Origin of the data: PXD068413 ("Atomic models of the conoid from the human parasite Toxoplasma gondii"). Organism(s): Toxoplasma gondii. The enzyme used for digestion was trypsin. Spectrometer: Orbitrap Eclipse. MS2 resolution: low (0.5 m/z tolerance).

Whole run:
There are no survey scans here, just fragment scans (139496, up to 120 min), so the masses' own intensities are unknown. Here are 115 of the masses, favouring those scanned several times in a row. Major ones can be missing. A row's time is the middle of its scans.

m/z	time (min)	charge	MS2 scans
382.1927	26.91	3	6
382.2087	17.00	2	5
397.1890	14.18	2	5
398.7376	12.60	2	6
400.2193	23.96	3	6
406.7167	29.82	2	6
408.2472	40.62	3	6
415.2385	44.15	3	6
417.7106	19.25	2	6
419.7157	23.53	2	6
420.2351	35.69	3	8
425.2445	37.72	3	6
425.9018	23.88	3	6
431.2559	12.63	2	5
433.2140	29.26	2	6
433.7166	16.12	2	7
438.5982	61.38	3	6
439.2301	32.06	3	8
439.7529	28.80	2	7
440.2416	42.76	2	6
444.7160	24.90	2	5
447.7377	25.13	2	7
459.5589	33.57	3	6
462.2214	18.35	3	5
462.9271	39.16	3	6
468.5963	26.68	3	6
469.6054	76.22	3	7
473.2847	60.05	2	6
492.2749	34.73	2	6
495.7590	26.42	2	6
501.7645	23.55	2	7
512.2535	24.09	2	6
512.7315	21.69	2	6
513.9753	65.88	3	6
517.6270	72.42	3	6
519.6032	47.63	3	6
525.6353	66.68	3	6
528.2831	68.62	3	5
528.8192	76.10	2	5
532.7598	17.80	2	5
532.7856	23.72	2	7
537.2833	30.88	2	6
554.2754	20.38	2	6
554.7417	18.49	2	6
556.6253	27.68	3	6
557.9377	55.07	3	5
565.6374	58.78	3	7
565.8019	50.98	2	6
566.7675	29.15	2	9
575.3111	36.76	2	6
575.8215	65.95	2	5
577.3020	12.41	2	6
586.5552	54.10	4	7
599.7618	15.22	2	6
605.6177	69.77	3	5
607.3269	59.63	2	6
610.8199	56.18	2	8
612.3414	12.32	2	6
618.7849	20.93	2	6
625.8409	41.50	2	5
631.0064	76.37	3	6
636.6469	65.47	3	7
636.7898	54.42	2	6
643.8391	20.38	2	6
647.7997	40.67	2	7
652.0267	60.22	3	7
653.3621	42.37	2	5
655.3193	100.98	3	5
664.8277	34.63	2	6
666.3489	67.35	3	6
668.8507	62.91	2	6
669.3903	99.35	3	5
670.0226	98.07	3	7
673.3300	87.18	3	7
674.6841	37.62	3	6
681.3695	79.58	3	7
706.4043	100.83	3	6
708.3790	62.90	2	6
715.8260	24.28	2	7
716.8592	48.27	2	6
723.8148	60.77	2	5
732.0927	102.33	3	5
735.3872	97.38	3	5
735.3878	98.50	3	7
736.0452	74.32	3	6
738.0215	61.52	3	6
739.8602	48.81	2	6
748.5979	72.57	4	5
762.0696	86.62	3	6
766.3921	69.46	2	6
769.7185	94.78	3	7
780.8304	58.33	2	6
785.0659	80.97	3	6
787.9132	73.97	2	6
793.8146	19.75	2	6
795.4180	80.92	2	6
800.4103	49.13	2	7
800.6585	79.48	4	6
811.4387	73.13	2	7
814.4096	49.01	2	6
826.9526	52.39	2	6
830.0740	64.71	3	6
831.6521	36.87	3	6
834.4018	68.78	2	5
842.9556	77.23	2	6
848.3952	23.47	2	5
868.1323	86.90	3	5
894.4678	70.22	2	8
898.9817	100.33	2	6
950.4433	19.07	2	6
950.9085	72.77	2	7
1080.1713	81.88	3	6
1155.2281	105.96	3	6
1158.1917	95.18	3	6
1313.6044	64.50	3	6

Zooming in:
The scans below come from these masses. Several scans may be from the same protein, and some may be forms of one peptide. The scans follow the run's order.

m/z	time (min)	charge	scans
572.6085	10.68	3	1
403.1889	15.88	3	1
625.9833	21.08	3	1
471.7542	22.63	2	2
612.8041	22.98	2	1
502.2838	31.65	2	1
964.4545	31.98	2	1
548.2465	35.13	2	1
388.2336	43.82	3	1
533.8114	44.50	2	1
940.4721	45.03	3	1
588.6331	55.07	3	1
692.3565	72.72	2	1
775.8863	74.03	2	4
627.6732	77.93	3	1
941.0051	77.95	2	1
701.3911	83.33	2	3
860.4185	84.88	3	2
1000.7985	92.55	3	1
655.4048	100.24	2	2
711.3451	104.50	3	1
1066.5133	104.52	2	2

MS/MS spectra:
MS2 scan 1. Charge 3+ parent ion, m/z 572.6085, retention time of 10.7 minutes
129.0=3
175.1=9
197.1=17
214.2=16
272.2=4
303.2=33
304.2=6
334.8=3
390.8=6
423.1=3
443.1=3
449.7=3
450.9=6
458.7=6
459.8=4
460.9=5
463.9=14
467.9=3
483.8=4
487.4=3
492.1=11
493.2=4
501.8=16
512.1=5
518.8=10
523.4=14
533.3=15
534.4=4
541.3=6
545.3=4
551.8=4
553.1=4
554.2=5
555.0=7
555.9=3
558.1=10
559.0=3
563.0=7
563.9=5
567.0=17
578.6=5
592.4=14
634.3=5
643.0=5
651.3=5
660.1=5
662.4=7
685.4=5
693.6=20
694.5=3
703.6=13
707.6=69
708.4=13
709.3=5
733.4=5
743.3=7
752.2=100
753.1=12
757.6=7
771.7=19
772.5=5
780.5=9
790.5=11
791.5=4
Fragment ions: 175.1 y1, 303.2 y2, 533.3 y4, 662.4 y5, 733.4 y6, 790.5 y7, 703.6 y13++, 752.2 y14++, 501.8 y14+++, 214.2 b2, 463.9 b9++, 592.4 b12++, 707.6 b14++, 771.7 b15++, 197.1 b2-NH3, 518.8 b11-H2O++, 567.0 precursor-H2O+++, 534.4 y4 M+1, 791.5 y7 M+1
Peptide call: GRPSGGREEGAETEQR (prob. 99%)
From: Uncharacterized protein (TGME49_267700, S8F233)

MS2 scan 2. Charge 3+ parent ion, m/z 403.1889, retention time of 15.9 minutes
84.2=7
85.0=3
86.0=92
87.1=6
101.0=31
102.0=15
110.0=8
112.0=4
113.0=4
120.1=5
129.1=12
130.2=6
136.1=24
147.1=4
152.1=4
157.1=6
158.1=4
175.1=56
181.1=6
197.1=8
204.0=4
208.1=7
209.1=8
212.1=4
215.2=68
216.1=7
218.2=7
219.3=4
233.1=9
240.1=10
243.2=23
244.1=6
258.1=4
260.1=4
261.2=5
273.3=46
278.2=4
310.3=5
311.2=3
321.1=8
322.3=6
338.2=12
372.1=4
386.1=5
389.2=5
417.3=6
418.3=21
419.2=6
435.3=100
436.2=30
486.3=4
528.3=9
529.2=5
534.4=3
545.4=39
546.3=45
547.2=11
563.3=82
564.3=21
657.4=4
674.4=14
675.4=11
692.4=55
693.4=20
Fragment ions: no ion series assigned
Peptide call: unidentified

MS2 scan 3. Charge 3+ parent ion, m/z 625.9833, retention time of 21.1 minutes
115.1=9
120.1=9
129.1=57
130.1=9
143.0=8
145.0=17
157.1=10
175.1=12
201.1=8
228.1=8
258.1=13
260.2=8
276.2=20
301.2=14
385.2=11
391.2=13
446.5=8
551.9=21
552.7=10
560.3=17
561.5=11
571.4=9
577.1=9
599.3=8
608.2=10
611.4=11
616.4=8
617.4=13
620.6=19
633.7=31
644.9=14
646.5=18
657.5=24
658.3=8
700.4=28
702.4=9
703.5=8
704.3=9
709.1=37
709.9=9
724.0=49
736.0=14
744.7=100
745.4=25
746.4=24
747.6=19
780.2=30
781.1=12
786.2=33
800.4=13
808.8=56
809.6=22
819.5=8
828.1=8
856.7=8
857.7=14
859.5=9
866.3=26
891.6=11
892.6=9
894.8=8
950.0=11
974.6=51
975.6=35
Fragment ions: 175.1 y1, 201.1 y3++, 646.5 y6, 709.1 y14++, 744.7 y15++, 780.2 y16++, 808.8 y17++, 866.3 y18++, 894.8 y19++, 145.0 b2, 260.2 b3, 157.1 y1-H2O, 702.4 b8 or b16++
Peptide call: SGDGAASRPGSGTQSSALLR with an M+1 precursor (prob. 98%)
From: Chitobiosyldiphosphodolichol beta-mannosyltransferase (TGME49_230590, S8GB19)

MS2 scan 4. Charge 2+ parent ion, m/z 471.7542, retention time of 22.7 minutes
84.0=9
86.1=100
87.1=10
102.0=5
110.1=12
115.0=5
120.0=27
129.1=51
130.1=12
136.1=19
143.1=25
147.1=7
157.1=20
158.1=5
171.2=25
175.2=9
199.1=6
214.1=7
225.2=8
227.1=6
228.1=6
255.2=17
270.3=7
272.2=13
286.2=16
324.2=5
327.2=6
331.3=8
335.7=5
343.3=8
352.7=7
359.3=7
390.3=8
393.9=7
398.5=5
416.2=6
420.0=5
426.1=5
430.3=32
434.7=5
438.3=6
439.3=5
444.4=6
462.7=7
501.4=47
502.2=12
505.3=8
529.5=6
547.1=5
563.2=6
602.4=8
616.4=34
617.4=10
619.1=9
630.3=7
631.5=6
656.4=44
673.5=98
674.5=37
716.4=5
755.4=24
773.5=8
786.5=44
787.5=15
Fragment ions: 175.2 y1, 272.2 y2, 343.3 y3, 430.3 y4, 501.4 y5, 616.4 y6, 673.5 y7, 786.5 y8, 393.9 y8++, 157.1 b2, 270.3 b3, 327.2 b4, 255.2 y2-NH3, 656.4 y7-NH3, 129.1 a2, 86.1 L/I immonium, 502.2 y5 M+1, 617.4 y6 M+1, 674.5 y7 M+1, 787.5 y8 M+1
Peptide call: GVLGDASAPR (prob. 99%)
From: Uncharacterized protein (TGME49_267700, S8F233)

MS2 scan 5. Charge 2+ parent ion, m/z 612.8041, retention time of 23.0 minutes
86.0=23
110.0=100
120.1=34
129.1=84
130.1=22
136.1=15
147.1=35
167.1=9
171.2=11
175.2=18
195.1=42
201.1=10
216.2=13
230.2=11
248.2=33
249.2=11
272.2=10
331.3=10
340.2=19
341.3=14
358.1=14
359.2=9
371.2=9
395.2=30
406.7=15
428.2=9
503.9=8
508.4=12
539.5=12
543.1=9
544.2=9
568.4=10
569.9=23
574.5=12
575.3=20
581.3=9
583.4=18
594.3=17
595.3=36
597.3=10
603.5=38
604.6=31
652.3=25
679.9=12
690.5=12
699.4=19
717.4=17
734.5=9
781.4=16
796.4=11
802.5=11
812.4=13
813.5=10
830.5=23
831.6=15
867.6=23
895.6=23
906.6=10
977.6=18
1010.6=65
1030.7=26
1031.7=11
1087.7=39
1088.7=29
Fragment ions: 147.1 y1, 248.2 y2, 395.2 y3, 508.4 y4, 595.3 y5, 796.4 y7, 867.6 y8, 1030.7 y9, 1087.7 y10, 195.1 b2, 358.1 b3, 717.4 b7, 830.5 b8, 977.6 b9, 129.1 y1-H2O, 230.2 y2-H2O, 340.2 b3-H2O, 699.4 b7-H2O, 812.4 b8-H2O, 167.1 a2, 603.5 precursor-H2O++, 86.0 L/I immonium, 120.1 F immonium, 136.1 Y immonium, 831.6 b8 M+1, 1031.7 y9 M+1, 1088.7 y10 M+1
Peptide call: HGYANSSLFTK (prob. 99%)
From: Uncharacterized protein (TGME49_267700, S8F233)

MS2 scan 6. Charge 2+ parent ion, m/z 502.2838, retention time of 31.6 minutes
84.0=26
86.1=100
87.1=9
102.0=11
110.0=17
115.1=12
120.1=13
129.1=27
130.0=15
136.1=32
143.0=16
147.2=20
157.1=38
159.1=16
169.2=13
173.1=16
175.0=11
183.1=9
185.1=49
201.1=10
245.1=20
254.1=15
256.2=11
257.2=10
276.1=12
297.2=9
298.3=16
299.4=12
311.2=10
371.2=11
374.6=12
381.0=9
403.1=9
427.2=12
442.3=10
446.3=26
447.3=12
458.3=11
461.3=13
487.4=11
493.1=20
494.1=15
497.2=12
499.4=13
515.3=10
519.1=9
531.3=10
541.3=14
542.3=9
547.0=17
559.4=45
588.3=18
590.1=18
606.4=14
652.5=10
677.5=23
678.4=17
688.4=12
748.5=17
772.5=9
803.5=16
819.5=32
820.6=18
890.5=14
Fragment ions: 147.2 y1, 606.4 y5, 677.5 y6, 748.5 y7, 819.5 y8, 890.5 y9, 185.1 b2, 256.2 b3, 129.1 y1-H2O, 157.1 a2, 820.6 y8 M+1
Peptide call: LAAAALC[Carbamidomethyl]VSK (prob. 99%)
From: Chitobiosyldiphosphodolichol beta-mannosyltransferase (TGME49_230590, S8GB19)

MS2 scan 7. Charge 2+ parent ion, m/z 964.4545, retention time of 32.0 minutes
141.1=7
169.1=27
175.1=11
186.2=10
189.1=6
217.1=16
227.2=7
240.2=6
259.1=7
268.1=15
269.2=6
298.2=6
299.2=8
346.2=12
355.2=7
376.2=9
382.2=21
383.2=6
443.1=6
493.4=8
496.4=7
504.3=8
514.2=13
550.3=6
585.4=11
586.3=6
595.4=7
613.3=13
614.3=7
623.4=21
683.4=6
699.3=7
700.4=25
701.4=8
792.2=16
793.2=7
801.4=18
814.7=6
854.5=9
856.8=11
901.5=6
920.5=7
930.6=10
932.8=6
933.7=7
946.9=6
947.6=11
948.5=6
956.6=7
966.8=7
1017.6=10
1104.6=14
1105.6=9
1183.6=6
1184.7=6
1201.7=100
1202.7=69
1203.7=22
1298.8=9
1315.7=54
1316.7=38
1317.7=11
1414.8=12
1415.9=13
Fragment ions: 175.1 y1, 376.2 y4, 504.3 y5, 700.4 y7, 801.4 y8, 930.6 y9, 1017.6 y10, 1104.6 y11, 1201.7 y12, 1315.7 y13, 1414.8 y14, 792.2 y16++, 856.8 y17++, 217.1 b2, 346.2 b3, 443.1 b4, 514.2 b5, 613.3 b6, 683.4 y7-NH3, 1183.6 y12-H2O, 496.4 b5-H2O, 595.4 b6-H2O, 189.1 a2, 699.3 a7, 585.4 a6 or y6-H2O, 614.3 b6 M+1, 701.4 y7 M+1, 1105.6 y11 M+1, 1202.7 y12 M+1, 1316.7 y13 M+1, 1415.9 y14 M+1
Peptide call: SEEPAVNPSSETPVQGGSR (prob. 99%)
From: Chitobiosyldiphosphodolichol beta-mannosyltransferase (TGME49_230590, S8GB19)

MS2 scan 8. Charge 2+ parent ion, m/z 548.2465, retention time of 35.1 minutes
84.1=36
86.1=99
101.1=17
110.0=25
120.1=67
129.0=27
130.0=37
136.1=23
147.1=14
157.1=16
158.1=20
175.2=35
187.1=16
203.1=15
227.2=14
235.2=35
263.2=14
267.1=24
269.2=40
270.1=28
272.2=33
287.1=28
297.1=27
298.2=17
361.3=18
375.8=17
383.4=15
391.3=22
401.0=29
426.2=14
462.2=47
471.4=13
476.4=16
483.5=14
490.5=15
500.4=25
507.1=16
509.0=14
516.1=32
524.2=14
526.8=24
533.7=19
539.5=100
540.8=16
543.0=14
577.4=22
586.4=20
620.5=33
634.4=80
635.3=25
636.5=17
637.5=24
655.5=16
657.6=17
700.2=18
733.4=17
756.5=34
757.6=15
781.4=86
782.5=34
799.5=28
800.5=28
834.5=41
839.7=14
Fragment ions: 175.2 y1, 577.4 y5, 634.4 y6, 781.4 y7, 158.1 y1-NH3, 297.1 b2-H2O, 101.1 a1, 391.3 y3 or y7++, 462.2 y4 or b3, 539.5 precursor-H2O++, 120.1 F immonium, 635.3 y6 M+1, 782.5 y7 M+1
Peptide call: QWFGDASER (prob. 99%)
From: Uncharacterized protein (TGME49_267700, S8F233)

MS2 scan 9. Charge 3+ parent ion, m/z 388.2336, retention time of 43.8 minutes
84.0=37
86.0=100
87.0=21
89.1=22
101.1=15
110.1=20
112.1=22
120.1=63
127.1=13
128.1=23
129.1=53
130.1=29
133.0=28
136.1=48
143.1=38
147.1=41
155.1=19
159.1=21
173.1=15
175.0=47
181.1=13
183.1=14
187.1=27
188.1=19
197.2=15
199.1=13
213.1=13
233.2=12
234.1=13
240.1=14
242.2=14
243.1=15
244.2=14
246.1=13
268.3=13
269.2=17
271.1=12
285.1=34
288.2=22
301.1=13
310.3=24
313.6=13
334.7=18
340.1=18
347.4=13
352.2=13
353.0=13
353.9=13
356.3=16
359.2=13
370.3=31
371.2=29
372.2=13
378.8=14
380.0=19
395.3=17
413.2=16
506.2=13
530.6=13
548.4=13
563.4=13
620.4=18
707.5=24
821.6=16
Fragment ions: no ion series assigned
Peptide call: no confident match

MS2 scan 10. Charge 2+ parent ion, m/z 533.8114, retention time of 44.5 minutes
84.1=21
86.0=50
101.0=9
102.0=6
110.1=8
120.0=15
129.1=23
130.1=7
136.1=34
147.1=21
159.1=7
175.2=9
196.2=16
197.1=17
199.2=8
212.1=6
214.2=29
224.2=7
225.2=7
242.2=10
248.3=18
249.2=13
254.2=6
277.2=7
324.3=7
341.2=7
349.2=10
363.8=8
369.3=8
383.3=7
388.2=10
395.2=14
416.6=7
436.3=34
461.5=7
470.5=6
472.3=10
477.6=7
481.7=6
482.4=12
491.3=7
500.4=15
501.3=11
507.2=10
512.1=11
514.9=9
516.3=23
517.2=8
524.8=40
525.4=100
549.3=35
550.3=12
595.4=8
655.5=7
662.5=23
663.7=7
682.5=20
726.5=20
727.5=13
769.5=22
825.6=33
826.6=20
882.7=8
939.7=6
Fragment ions: 147.1 y1, 248.3 y2, 349.2 y3, 436.3 y4, 549.3 y5, 662.5 y6, 825.6 y7, 242.2 b2, 129.1 y1-H2O, 224.2 b2-H2O, 388.2 b3-NH3, 500.4 b4-H2O, 101.0 a1, 214.2 a2, 524.8 precursor-H2O++, 86.0 L/I immonium, 136.1 Y immonium, 550.3 y5 M+1, 826.6 y7 M+1
Peptide call: QIYLISTTK (prob. 99%)
From: Ribosomal protein S8 (TGRH88_086350, A0A7J6KIP9)

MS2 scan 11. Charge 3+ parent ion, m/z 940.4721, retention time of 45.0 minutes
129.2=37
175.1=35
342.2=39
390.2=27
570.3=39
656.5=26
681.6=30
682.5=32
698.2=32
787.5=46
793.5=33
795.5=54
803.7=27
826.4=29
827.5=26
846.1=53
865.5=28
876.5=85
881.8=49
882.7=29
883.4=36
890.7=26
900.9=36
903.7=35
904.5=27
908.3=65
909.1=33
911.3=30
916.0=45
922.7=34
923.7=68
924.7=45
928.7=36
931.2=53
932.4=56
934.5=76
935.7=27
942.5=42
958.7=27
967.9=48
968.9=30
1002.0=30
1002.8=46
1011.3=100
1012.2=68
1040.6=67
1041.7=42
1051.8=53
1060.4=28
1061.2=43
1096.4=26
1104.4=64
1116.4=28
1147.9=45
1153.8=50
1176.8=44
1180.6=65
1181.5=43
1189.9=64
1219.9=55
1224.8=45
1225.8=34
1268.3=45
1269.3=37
Fragment ions: 175.1 y1, 570.3 y6, 698.2 y7, 795.5 y8, 1040.6 y11, 1153.8 y12, 1224.8 y13, 681.6 y14++, 803.7 y17++, 903.7 y20++, 967.9 y22++, 1011.3 y23++, 1060.4 y24++, 1104.4 y25++, 1147.9 y26++, 1219.9 y28++, 1268.3 y29++, 846.1 y29+++, 890.7 b22++, 342.2 y4-H2O, 865.5 y9-NH3, 958.7 y22-H2O++, 1002.0 y23-H2O++, 129.2 a2, 934.5 precursor-H2O+++, 1041.7 y11 M+1, 1225.8 y13 M+1
Peptide call: VGAGPSGSSVSGAAAGSGTHALGTSPQPLAGGR (prob. 99%)
From: Uncharacterized protein (TGME49_255880, A0A125YUB4)

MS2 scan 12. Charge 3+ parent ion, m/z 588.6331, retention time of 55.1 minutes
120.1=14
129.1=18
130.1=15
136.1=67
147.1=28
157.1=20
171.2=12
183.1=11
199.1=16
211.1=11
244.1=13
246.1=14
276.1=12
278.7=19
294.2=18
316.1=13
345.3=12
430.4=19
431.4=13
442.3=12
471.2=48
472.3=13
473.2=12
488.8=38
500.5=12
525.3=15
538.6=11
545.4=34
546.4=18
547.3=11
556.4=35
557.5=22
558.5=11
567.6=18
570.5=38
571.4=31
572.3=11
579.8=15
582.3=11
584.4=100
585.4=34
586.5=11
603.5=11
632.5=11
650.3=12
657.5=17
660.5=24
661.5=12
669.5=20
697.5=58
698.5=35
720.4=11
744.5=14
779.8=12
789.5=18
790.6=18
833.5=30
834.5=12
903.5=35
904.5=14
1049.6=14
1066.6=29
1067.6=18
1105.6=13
Fragment ions: no ion series assigned
Peptide call: none found

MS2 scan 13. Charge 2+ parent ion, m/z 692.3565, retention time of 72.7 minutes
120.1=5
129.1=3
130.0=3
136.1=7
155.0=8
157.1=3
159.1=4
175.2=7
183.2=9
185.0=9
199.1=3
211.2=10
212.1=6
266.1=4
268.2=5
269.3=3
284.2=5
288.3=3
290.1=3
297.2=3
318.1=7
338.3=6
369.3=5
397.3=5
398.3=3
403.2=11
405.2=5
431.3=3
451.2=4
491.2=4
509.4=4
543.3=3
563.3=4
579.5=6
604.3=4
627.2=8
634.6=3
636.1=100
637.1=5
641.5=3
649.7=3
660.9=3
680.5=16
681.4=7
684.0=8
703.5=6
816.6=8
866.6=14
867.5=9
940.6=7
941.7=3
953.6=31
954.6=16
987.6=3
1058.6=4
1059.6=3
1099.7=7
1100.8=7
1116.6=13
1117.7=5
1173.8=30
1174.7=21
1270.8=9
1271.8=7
Fragment ions: 175.2 y1, 338.3 y2, 451.2 y3, 579.5 y4, 680.5 y5, 866.6 y6, 953.6 y7, 1116.6 y8, 1173.8 y9, 1270.8 y10, 636.1 y10++, 211.2 b2, 268.2 b3, 431.3 b4, 1099.7 y8-NH3, 183.2 a2, 403.2 a4, 136.1 Y immonium, 681.4 y5 M+1, 867.5 y6 M+1, 954.6 y7 M+1, 1117.7 y8 M+1, 1174.7 y9 M+1, 1271.8 y10 M+1
Peptide call: LPGYSWTQIYR (prob. 99%)
From: Uncharacterized protein (TGME49_267700, S8F233)

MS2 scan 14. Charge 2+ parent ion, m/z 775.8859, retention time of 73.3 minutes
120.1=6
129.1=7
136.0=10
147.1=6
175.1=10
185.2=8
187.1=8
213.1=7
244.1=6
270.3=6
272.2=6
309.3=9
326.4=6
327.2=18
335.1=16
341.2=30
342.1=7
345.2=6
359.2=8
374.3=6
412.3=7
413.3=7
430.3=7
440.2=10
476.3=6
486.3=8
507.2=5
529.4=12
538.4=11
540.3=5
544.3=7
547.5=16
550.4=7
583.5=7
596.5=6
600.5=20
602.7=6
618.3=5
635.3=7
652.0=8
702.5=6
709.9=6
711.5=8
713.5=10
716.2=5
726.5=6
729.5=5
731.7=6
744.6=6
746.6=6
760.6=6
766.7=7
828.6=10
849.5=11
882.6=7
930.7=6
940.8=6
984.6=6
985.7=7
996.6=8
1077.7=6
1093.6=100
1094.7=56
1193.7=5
Fragment ions: 175.1 y1, 335.1 y2, 507.2 y4, 635.3 y5, 849.5 y7, 996.6 y8, 1093.6 y9, 547.5 y9++, 272.2 b3, 359.2 b4, 702.5 b7, 618.3 y5-NH3, 341.2 b4-H2O, 440.2 b5-H2O, 244.1 a3, 430.3 a5, 538.4 y9-H2O++ or b6-NH3, 120.1 F immonium, 1094.7 y9 M+1
Peptide call: TGLSVPFTLQGDC[Carbamidomethyl]R (prob. 99%)
From: Enoyl-CoA hydratase/isomerase family protein (TGME49_294190, A0A125YR83)

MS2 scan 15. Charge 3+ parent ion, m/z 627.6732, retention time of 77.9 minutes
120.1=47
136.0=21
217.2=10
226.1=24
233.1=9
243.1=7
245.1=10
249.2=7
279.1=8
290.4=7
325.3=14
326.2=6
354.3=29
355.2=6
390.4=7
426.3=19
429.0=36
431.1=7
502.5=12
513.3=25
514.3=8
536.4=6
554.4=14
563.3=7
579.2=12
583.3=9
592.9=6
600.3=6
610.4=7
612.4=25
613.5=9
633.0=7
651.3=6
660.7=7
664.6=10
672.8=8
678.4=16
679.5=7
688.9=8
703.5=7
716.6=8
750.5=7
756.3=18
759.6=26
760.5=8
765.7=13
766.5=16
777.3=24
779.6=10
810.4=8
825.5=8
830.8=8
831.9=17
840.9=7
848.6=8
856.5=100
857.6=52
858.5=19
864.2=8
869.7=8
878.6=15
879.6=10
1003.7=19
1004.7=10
Fragment ions: 612.4 y6, 759.6 y7, 856.5 y8, 429.0 y8++, 1003.7 y9, 502.5 y9++, 664.6 y12++, 554.4 b5, 651.3 b6, 779.6 b7, 878.6 b8, 536.4 b5-H2O, 426.3 y4 or b4, 513.3 y5 or b9++, 120.1 F immonium, 613.5 y6 M+1, 760.5 y7 M+1, 857.6 y8 M+1, 879.6 b8 M+1, 1004.7 y9 M+1
Peptide call: LSPQQPQVFPFVSPGPR (prob. 99%)
From: Uncharacterized protein (TGME49_267700, S8F233)

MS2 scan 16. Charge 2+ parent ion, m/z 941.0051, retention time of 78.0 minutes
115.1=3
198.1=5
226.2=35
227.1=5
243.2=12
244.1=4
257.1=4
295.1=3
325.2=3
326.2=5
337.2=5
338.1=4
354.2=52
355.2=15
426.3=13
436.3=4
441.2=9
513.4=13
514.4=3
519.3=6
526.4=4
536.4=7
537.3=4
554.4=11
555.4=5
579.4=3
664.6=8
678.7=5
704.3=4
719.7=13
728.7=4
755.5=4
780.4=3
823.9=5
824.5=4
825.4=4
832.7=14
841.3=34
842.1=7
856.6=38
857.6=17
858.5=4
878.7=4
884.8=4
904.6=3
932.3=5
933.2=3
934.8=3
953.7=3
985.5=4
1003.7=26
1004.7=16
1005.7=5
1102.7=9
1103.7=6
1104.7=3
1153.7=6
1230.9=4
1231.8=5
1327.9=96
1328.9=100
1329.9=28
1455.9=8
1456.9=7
The same neutral mass as scan 15, in a different charge state and at about the same time. Shared peaks include scan 15's b5, b8, y8, y9 and y12++.
Fragment ions: 513.4 y5, 856.6 y8, 1003.7 y9, 1102.7 y10, 1230.9 y11, 1327.9 y12, 664.6 y12++, 841.3 y15++, 884.8 y16++, 554.4 b5, 878.7 b8, 719.7 y13-H2O++, 536.4 b5-H2O, 526.4 a5, 426.3 b4 or y4, 1455.9 y13 or b13, 932.3 precursor-H2O++, 514.4 y5 M+1, 555.4 b5 M+1, 857.6 y8 M+1, 1004.7 y9 M+1, 1103.7 y10 M+1, 1328.9 y12 M+1
Peptide call: LSPQQPQVFPFVSPGPR (prob. 99%)
From: Uncharacterized protein (TGME49_267700, S8F233)

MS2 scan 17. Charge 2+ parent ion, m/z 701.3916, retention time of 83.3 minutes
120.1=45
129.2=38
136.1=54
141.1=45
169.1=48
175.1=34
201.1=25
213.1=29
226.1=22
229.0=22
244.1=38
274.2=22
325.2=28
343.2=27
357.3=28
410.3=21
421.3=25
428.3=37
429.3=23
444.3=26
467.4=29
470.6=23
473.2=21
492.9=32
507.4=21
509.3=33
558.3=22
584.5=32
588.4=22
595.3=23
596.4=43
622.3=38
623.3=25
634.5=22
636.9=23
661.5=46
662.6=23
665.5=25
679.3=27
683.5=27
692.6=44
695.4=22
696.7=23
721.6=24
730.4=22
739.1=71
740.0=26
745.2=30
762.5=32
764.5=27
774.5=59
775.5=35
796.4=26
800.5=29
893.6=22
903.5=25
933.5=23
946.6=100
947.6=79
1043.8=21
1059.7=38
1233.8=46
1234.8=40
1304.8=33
Fragment ions: 175.1 y1, 661.5 y5, 774.5 y6, 946.6 y8, 1059.7 y9, 1233.8 y11, 1304.8 y12, 169.1 b2, 343.2 b4, 325.2 b4-H2O, 141.1 a2, 692.6 precursor-H2O++, 136.1 Y immonium, 662.6 y5 M+1, 775.5 y6 M+1, 1234.8 y11 M+1
Peptide call: PASSLGDLPYLLR (prob. 99%)
From: Uncharacterized protein (TGME49_267700, S8F233)

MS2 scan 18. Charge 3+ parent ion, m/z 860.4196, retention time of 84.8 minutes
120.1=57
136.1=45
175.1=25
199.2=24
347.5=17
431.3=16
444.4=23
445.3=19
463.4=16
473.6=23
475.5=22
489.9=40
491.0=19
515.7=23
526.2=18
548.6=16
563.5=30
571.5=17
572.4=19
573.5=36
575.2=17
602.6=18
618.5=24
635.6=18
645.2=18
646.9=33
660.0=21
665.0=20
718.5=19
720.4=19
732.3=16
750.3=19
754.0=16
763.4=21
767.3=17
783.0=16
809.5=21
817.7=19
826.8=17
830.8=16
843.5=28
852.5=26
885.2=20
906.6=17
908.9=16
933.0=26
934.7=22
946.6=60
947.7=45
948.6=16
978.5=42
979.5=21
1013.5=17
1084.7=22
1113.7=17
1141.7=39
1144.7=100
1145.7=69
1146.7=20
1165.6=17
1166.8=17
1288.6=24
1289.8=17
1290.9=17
Fragment ions: 573.5 y5, 946.6 y8, 1144.7 y10, 563.5 b6, 978.5 b10, 489.9 b10++, 1141.7 b11, 571.5 b11++, 1288.6 b12, 645.2 b12++, 718.5 b13++, 817.7 b15++, 120.1 F immonium, 136.1 Y immonium, 947.7 y8 M+1, 979.5 b10 M+1, 1145.7 y10 M+1, 1289.8 b12 M+1
Peptide call: AGPHISPSC[Carbamidomethyl]AYFFPTPEFTVTPR (prob. 99%)
From: Enoyl-CoA hydratase/isomerase family protein (TGME49_294190, A0A125YR83)

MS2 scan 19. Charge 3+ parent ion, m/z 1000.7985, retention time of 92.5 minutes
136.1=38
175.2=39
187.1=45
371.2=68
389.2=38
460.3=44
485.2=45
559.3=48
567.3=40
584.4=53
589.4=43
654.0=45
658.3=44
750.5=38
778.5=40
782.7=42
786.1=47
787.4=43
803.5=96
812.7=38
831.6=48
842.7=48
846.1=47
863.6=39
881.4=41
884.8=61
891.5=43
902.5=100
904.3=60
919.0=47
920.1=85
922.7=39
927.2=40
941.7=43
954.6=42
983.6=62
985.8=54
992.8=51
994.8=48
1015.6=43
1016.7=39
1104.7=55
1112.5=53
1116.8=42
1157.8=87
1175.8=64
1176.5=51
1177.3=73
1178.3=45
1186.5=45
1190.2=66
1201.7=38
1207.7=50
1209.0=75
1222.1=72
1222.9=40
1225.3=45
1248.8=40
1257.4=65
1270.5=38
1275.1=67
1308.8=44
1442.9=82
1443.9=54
Fragment ions: 175.2 y1, 589.4 y5, 803.5 y7, 902.5 y8, 1015.6 y9, 919.0 y16++, 1112.5 y19++, 1186.5 y20++, 1257.4 y22++, 187.1 b2, 389.2 b4, 559.3 b6, 994.8 precursor-H2O+++, 136.1 Y immonium
Peptide call: DASDVAAM[Oxidation]C[Carbamidomethyl]VEAEKAEYEIVVDDSLVR (prob. 99%)
From: Uncharacterized protein (TGME49_267700, S8F233)

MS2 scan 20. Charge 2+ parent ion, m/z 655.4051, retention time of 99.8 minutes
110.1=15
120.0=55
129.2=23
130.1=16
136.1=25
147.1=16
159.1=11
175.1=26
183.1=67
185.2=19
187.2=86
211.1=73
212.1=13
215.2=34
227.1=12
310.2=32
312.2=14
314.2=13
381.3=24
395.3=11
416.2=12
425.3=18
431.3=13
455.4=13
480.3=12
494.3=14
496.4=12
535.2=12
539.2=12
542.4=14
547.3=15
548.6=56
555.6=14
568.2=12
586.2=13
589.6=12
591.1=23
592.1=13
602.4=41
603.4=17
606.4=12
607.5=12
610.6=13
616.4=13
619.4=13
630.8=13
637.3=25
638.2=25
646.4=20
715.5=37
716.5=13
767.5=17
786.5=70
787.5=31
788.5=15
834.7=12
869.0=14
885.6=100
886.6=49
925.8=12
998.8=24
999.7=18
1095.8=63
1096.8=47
Fragment ions: 175.1 y1, 416.2 y3, 602.4 y4, 715.5 y5, 786.5 y6, 885.6 y7, 998.8 y8, 1095.8 y9, 548.6 y9++, 215.2 b2, 312.2 b3, 425.3 b4, 187.2 a2, 496.4 a5, 646.4 precursor-H2O++, 159.1 W immonium, 603.4 y4 M+1, 716.5 y5 M+1, 787.5 y6 M+1, 886.6 y7 M+1, 999.7 y8 M+1, 1096.8 y9 M+1
Peptide call: TIPLVALWQLR (prob. 99%)
From: Enoyl-CoA hydratase/isomerase family protein (TGME49_294190, A0A125YR83)

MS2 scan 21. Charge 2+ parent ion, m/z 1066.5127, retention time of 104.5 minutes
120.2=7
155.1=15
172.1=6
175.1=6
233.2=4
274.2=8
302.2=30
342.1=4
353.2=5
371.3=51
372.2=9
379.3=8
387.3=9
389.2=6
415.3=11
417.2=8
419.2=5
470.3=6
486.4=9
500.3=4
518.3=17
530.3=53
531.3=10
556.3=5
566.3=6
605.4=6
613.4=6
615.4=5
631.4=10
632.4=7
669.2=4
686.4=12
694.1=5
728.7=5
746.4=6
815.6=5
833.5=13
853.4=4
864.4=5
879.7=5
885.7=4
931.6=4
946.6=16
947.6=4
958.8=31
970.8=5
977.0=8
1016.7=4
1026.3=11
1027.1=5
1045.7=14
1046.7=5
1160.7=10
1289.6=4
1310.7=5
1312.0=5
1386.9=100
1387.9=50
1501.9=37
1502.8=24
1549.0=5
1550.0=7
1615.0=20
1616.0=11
Fragment ions: 175.1 y1, 274.2 y2, 486.4 y4, 615.4 y5, 686.4 y6, 833.5 y7, 946.6 y8, 1045.7 y9, 1160.7 y10, 1289.6 y11, 1386.9 y12, 694.1 y12++, 1501.9 y13, 1615.0 y14, 958.8 y17++, 518.3 b5, 631.4 b6, 746.4 b7, 353.2 b4-H2O, 500.3 b5-H2O, 613.4 b6-H2O, 371.3 b4 or y3, 120.2 F immonium, 947.6 y8 M+1, 1046.7 y9 M+1, 1387.9 y12 M+1, 1502.8 y13 M+1, 1616.0 y14 M+1
Peptide call: TDPGFIDPEDVLFAEDPVR (prob. 99%)
From: Enoyl-CoA hydratase/isomerase family protein (TGME49_294190, A0A125YR83)

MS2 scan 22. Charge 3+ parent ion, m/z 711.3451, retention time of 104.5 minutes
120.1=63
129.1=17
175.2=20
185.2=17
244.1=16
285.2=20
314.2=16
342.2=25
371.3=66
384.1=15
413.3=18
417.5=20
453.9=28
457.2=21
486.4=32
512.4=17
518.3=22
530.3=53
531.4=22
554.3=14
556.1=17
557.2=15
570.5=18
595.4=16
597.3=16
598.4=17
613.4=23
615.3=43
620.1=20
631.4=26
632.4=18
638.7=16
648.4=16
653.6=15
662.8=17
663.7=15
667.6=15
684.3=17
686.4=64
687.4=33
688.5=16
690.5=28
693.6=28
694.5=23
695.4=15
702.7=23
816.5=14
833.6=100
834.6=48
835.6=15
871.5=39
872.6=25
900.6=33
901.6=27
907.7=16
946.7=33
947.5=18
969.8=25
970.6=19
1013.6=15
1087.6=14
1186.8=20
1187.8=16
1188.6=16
The same neutral mass as scan 21, at another charge and at about the same time. Shared peaks include that scan's b5, b6, y1, y4, y5, y6, y7 and y8.
Fragment ions: 175.2 y1, 486.4 y4, 615.3 y5, 686.4 y6, 833.6 y7, 417.5 y7++, 946.7 y8, 314.2 b3, 518.3 b5, 631.4 b6, 1087.6 b10, 816.5 y7-NH3, 613.4 b6-H2O, 970.6 b18-H2O++, 371.3 b4 or y3, 120.1 F immonium, 687.4 y6 M+1, 834.6 y7 M+1, 947.5 y8 M+1
Peptide call: TDPGFIDPEDVLFAEDPVR (prob. 99%)
From: Enoyl-CoA hydratase/isomerase family protein (TGME49_294190, A0A125YR83)

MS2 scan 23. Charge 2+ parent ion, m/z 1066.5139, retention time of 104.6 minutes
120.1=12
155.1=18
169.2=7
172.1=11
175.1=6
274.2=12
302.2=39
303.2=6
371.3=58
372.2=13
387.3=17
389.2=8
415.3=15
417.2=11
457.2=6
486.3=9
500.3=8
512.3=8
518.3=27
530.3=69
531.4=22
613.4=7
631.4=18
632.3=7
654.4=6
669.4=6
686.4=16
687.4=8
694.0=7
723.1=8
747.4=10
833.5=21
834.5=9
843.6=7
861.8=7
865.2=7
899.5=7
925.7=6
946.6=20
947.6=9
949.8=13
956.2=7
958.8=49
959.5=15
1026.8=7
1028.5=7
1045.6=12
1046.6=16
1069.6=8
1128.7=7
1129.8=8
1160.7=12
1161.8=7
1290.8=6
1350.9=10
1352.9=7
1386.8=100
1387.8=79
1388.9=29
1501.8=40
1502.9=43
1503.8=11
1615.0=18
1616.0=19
The same neutral mass as scan 22, at another charge and at about the same time. The peaks in common include scan 22's b5, b6, y1, y4, y6, y7 and y8.
Fragment ions: 175.1 y1, 274.2 y2, 486.3 y4, 686.4 y6, 833.5 y7, 946.6 y8, 1045.6 y9, 1160.7 y10, 1386.8 y12, 694.0 y12++, 1501.8 y13, 1615.0 y14, 958.8 y17++, 518.3 b5, 631.4 b6, 843.6 b8, 669.4 y6-NH3, 1028.5 y9-NH3, 949.8 y17-H2O++, 500.3 b5-H2O, 613.4 b6-H2O, 1069.6 b10-H2O, 371.3 b4 or y3, 120.1 F immonium, 632.3 b6 M+1, 687.4 y6 M+1, 834.5 y7 M+1, 947.6 y8 M+1, 1161.8 y10 M+1, 1387.8 y12 M+1, 1502.9 y13 M+1, 1616.0 y14 M+1
Peptide call: TDPGFIDPEDVLFAEDPVR (prob. 99%)
From: Enoyl-CoA hydratase/isomerase family protein (TGME49_294190, A0A125YR83)

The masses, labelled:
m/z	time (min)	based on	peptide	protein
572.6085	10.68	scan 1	GRPSGGREEGAETEQR	Uncharacterized protein (S8F233)
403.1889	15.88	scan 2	no label	-
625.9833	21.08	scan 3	SGDGAASRPGSGTQSSALLR with an M+1 precursor	Chitobiosyldiphosphodolichol beta-mannosyltransferase (S8GB19)
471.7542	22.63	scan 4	GVLGDASAPR	Uncharacterized protein (S8F233)
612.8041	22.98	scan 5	HGYANSSLFTK	Uncharacterized protein (S8F233)
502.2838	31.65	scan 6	LAAAALC[Carbamidomethyl]VSK	Chitobiosyldiphosphodolichol beta-mannosyltransferase (S8GB19)
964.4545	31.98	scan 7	SEEPAVNPSSETPVQGGSR	Chitobiosyldiphosphodolichol beta-mannosyltransferase (S8GB19)
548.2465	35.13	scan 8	QWFGDASER	Uncharacterized protein (S8F233)
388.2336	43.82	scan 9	no label	-
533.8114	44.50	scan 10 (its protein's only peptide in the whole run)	QIYLISTTK	Ribosomal protein S8 (A0A7J6KIP9) (rests on one peptide)
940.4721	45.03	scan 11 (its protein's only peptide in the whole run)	VGAGPSGSSVSGAAAGSGTHALGTSPQPLAGGR	Uncharacterized protein (A0A125YUB4) (rests on one peptide)
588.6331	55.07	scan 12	no label	-
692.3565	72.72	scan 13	LPGYSWTQIYR	Uncharacterized protein (S8F233)
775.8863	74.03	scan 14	TGLSVPFTLQGDC[Carbamidomethyl]R	Enoyl-CoA hydratase/isomerase family protein (A0A125YR83)
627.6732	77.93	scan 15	LSPQQPQVFPFVSPGPR	Uncharacterized protein (S8F233)
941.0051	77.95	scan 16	LSPQQPQVFPFVSPGPR	Uncharacterized protein (S8F233)
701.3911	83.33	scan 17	PASSLGDLPYLLR	Uncharacterized protein (S8F233)
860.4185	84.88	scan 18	AGPHISPSC[Carbamidomethyl]AYFFPTPEFTVTPR	Enoyl-CoA hydratase/isomerase family protein (A0A125YR83)
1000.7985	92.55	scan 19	DASDVAAM[Oxidation]C[Carbamidomethyl]VEAEKAEYEIVVDDSLVR	Uncharacterized protein (S8F233)
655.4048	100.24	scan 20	TIPLVALWQLR	Enoyl-CoA hydratase/isomerase family protein (A0A125YR83)
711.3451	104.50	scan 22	TDPGFIDPEDVLFAEDPVR	Enoyl-CoA hydratase/isomerase family protein (A0A125YR83)
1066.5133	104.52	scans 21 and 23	TDPGFIDPEDVLFAEDPVR	Enoyl-CoA hydratase/isomerase family protein (A0A125YR83)

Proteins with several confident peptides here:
- Scans 1, 4, 5, 8, 13, 15, 16, 17 and 19: 8 peptides of Uncharacterized protein (TGME49_267700, S8F233). These scans cover residues 2-14, 22-32, 136-163, 169-178, 186-201, 217-225 and 232-258 of its 261 residues.
- Scans 3, 6 and 7: 3 peptides of Chitobiosyldiphosphodolichol beta-mannosyltransferase (TGME49_230590, S8GB19). These scans cover residues 270-289, 366-375 and 588-606 of its 931 residues.
- Scans 14, 18, 20, 21, 22 and 23: 4 peptides of Enoyl-CoA hydratase/isomerase family protein (TGME49_294190, A0A125YR83). These scans cover residues 183-201, 293-303, 533-546 and 634-656 of its 716 residues.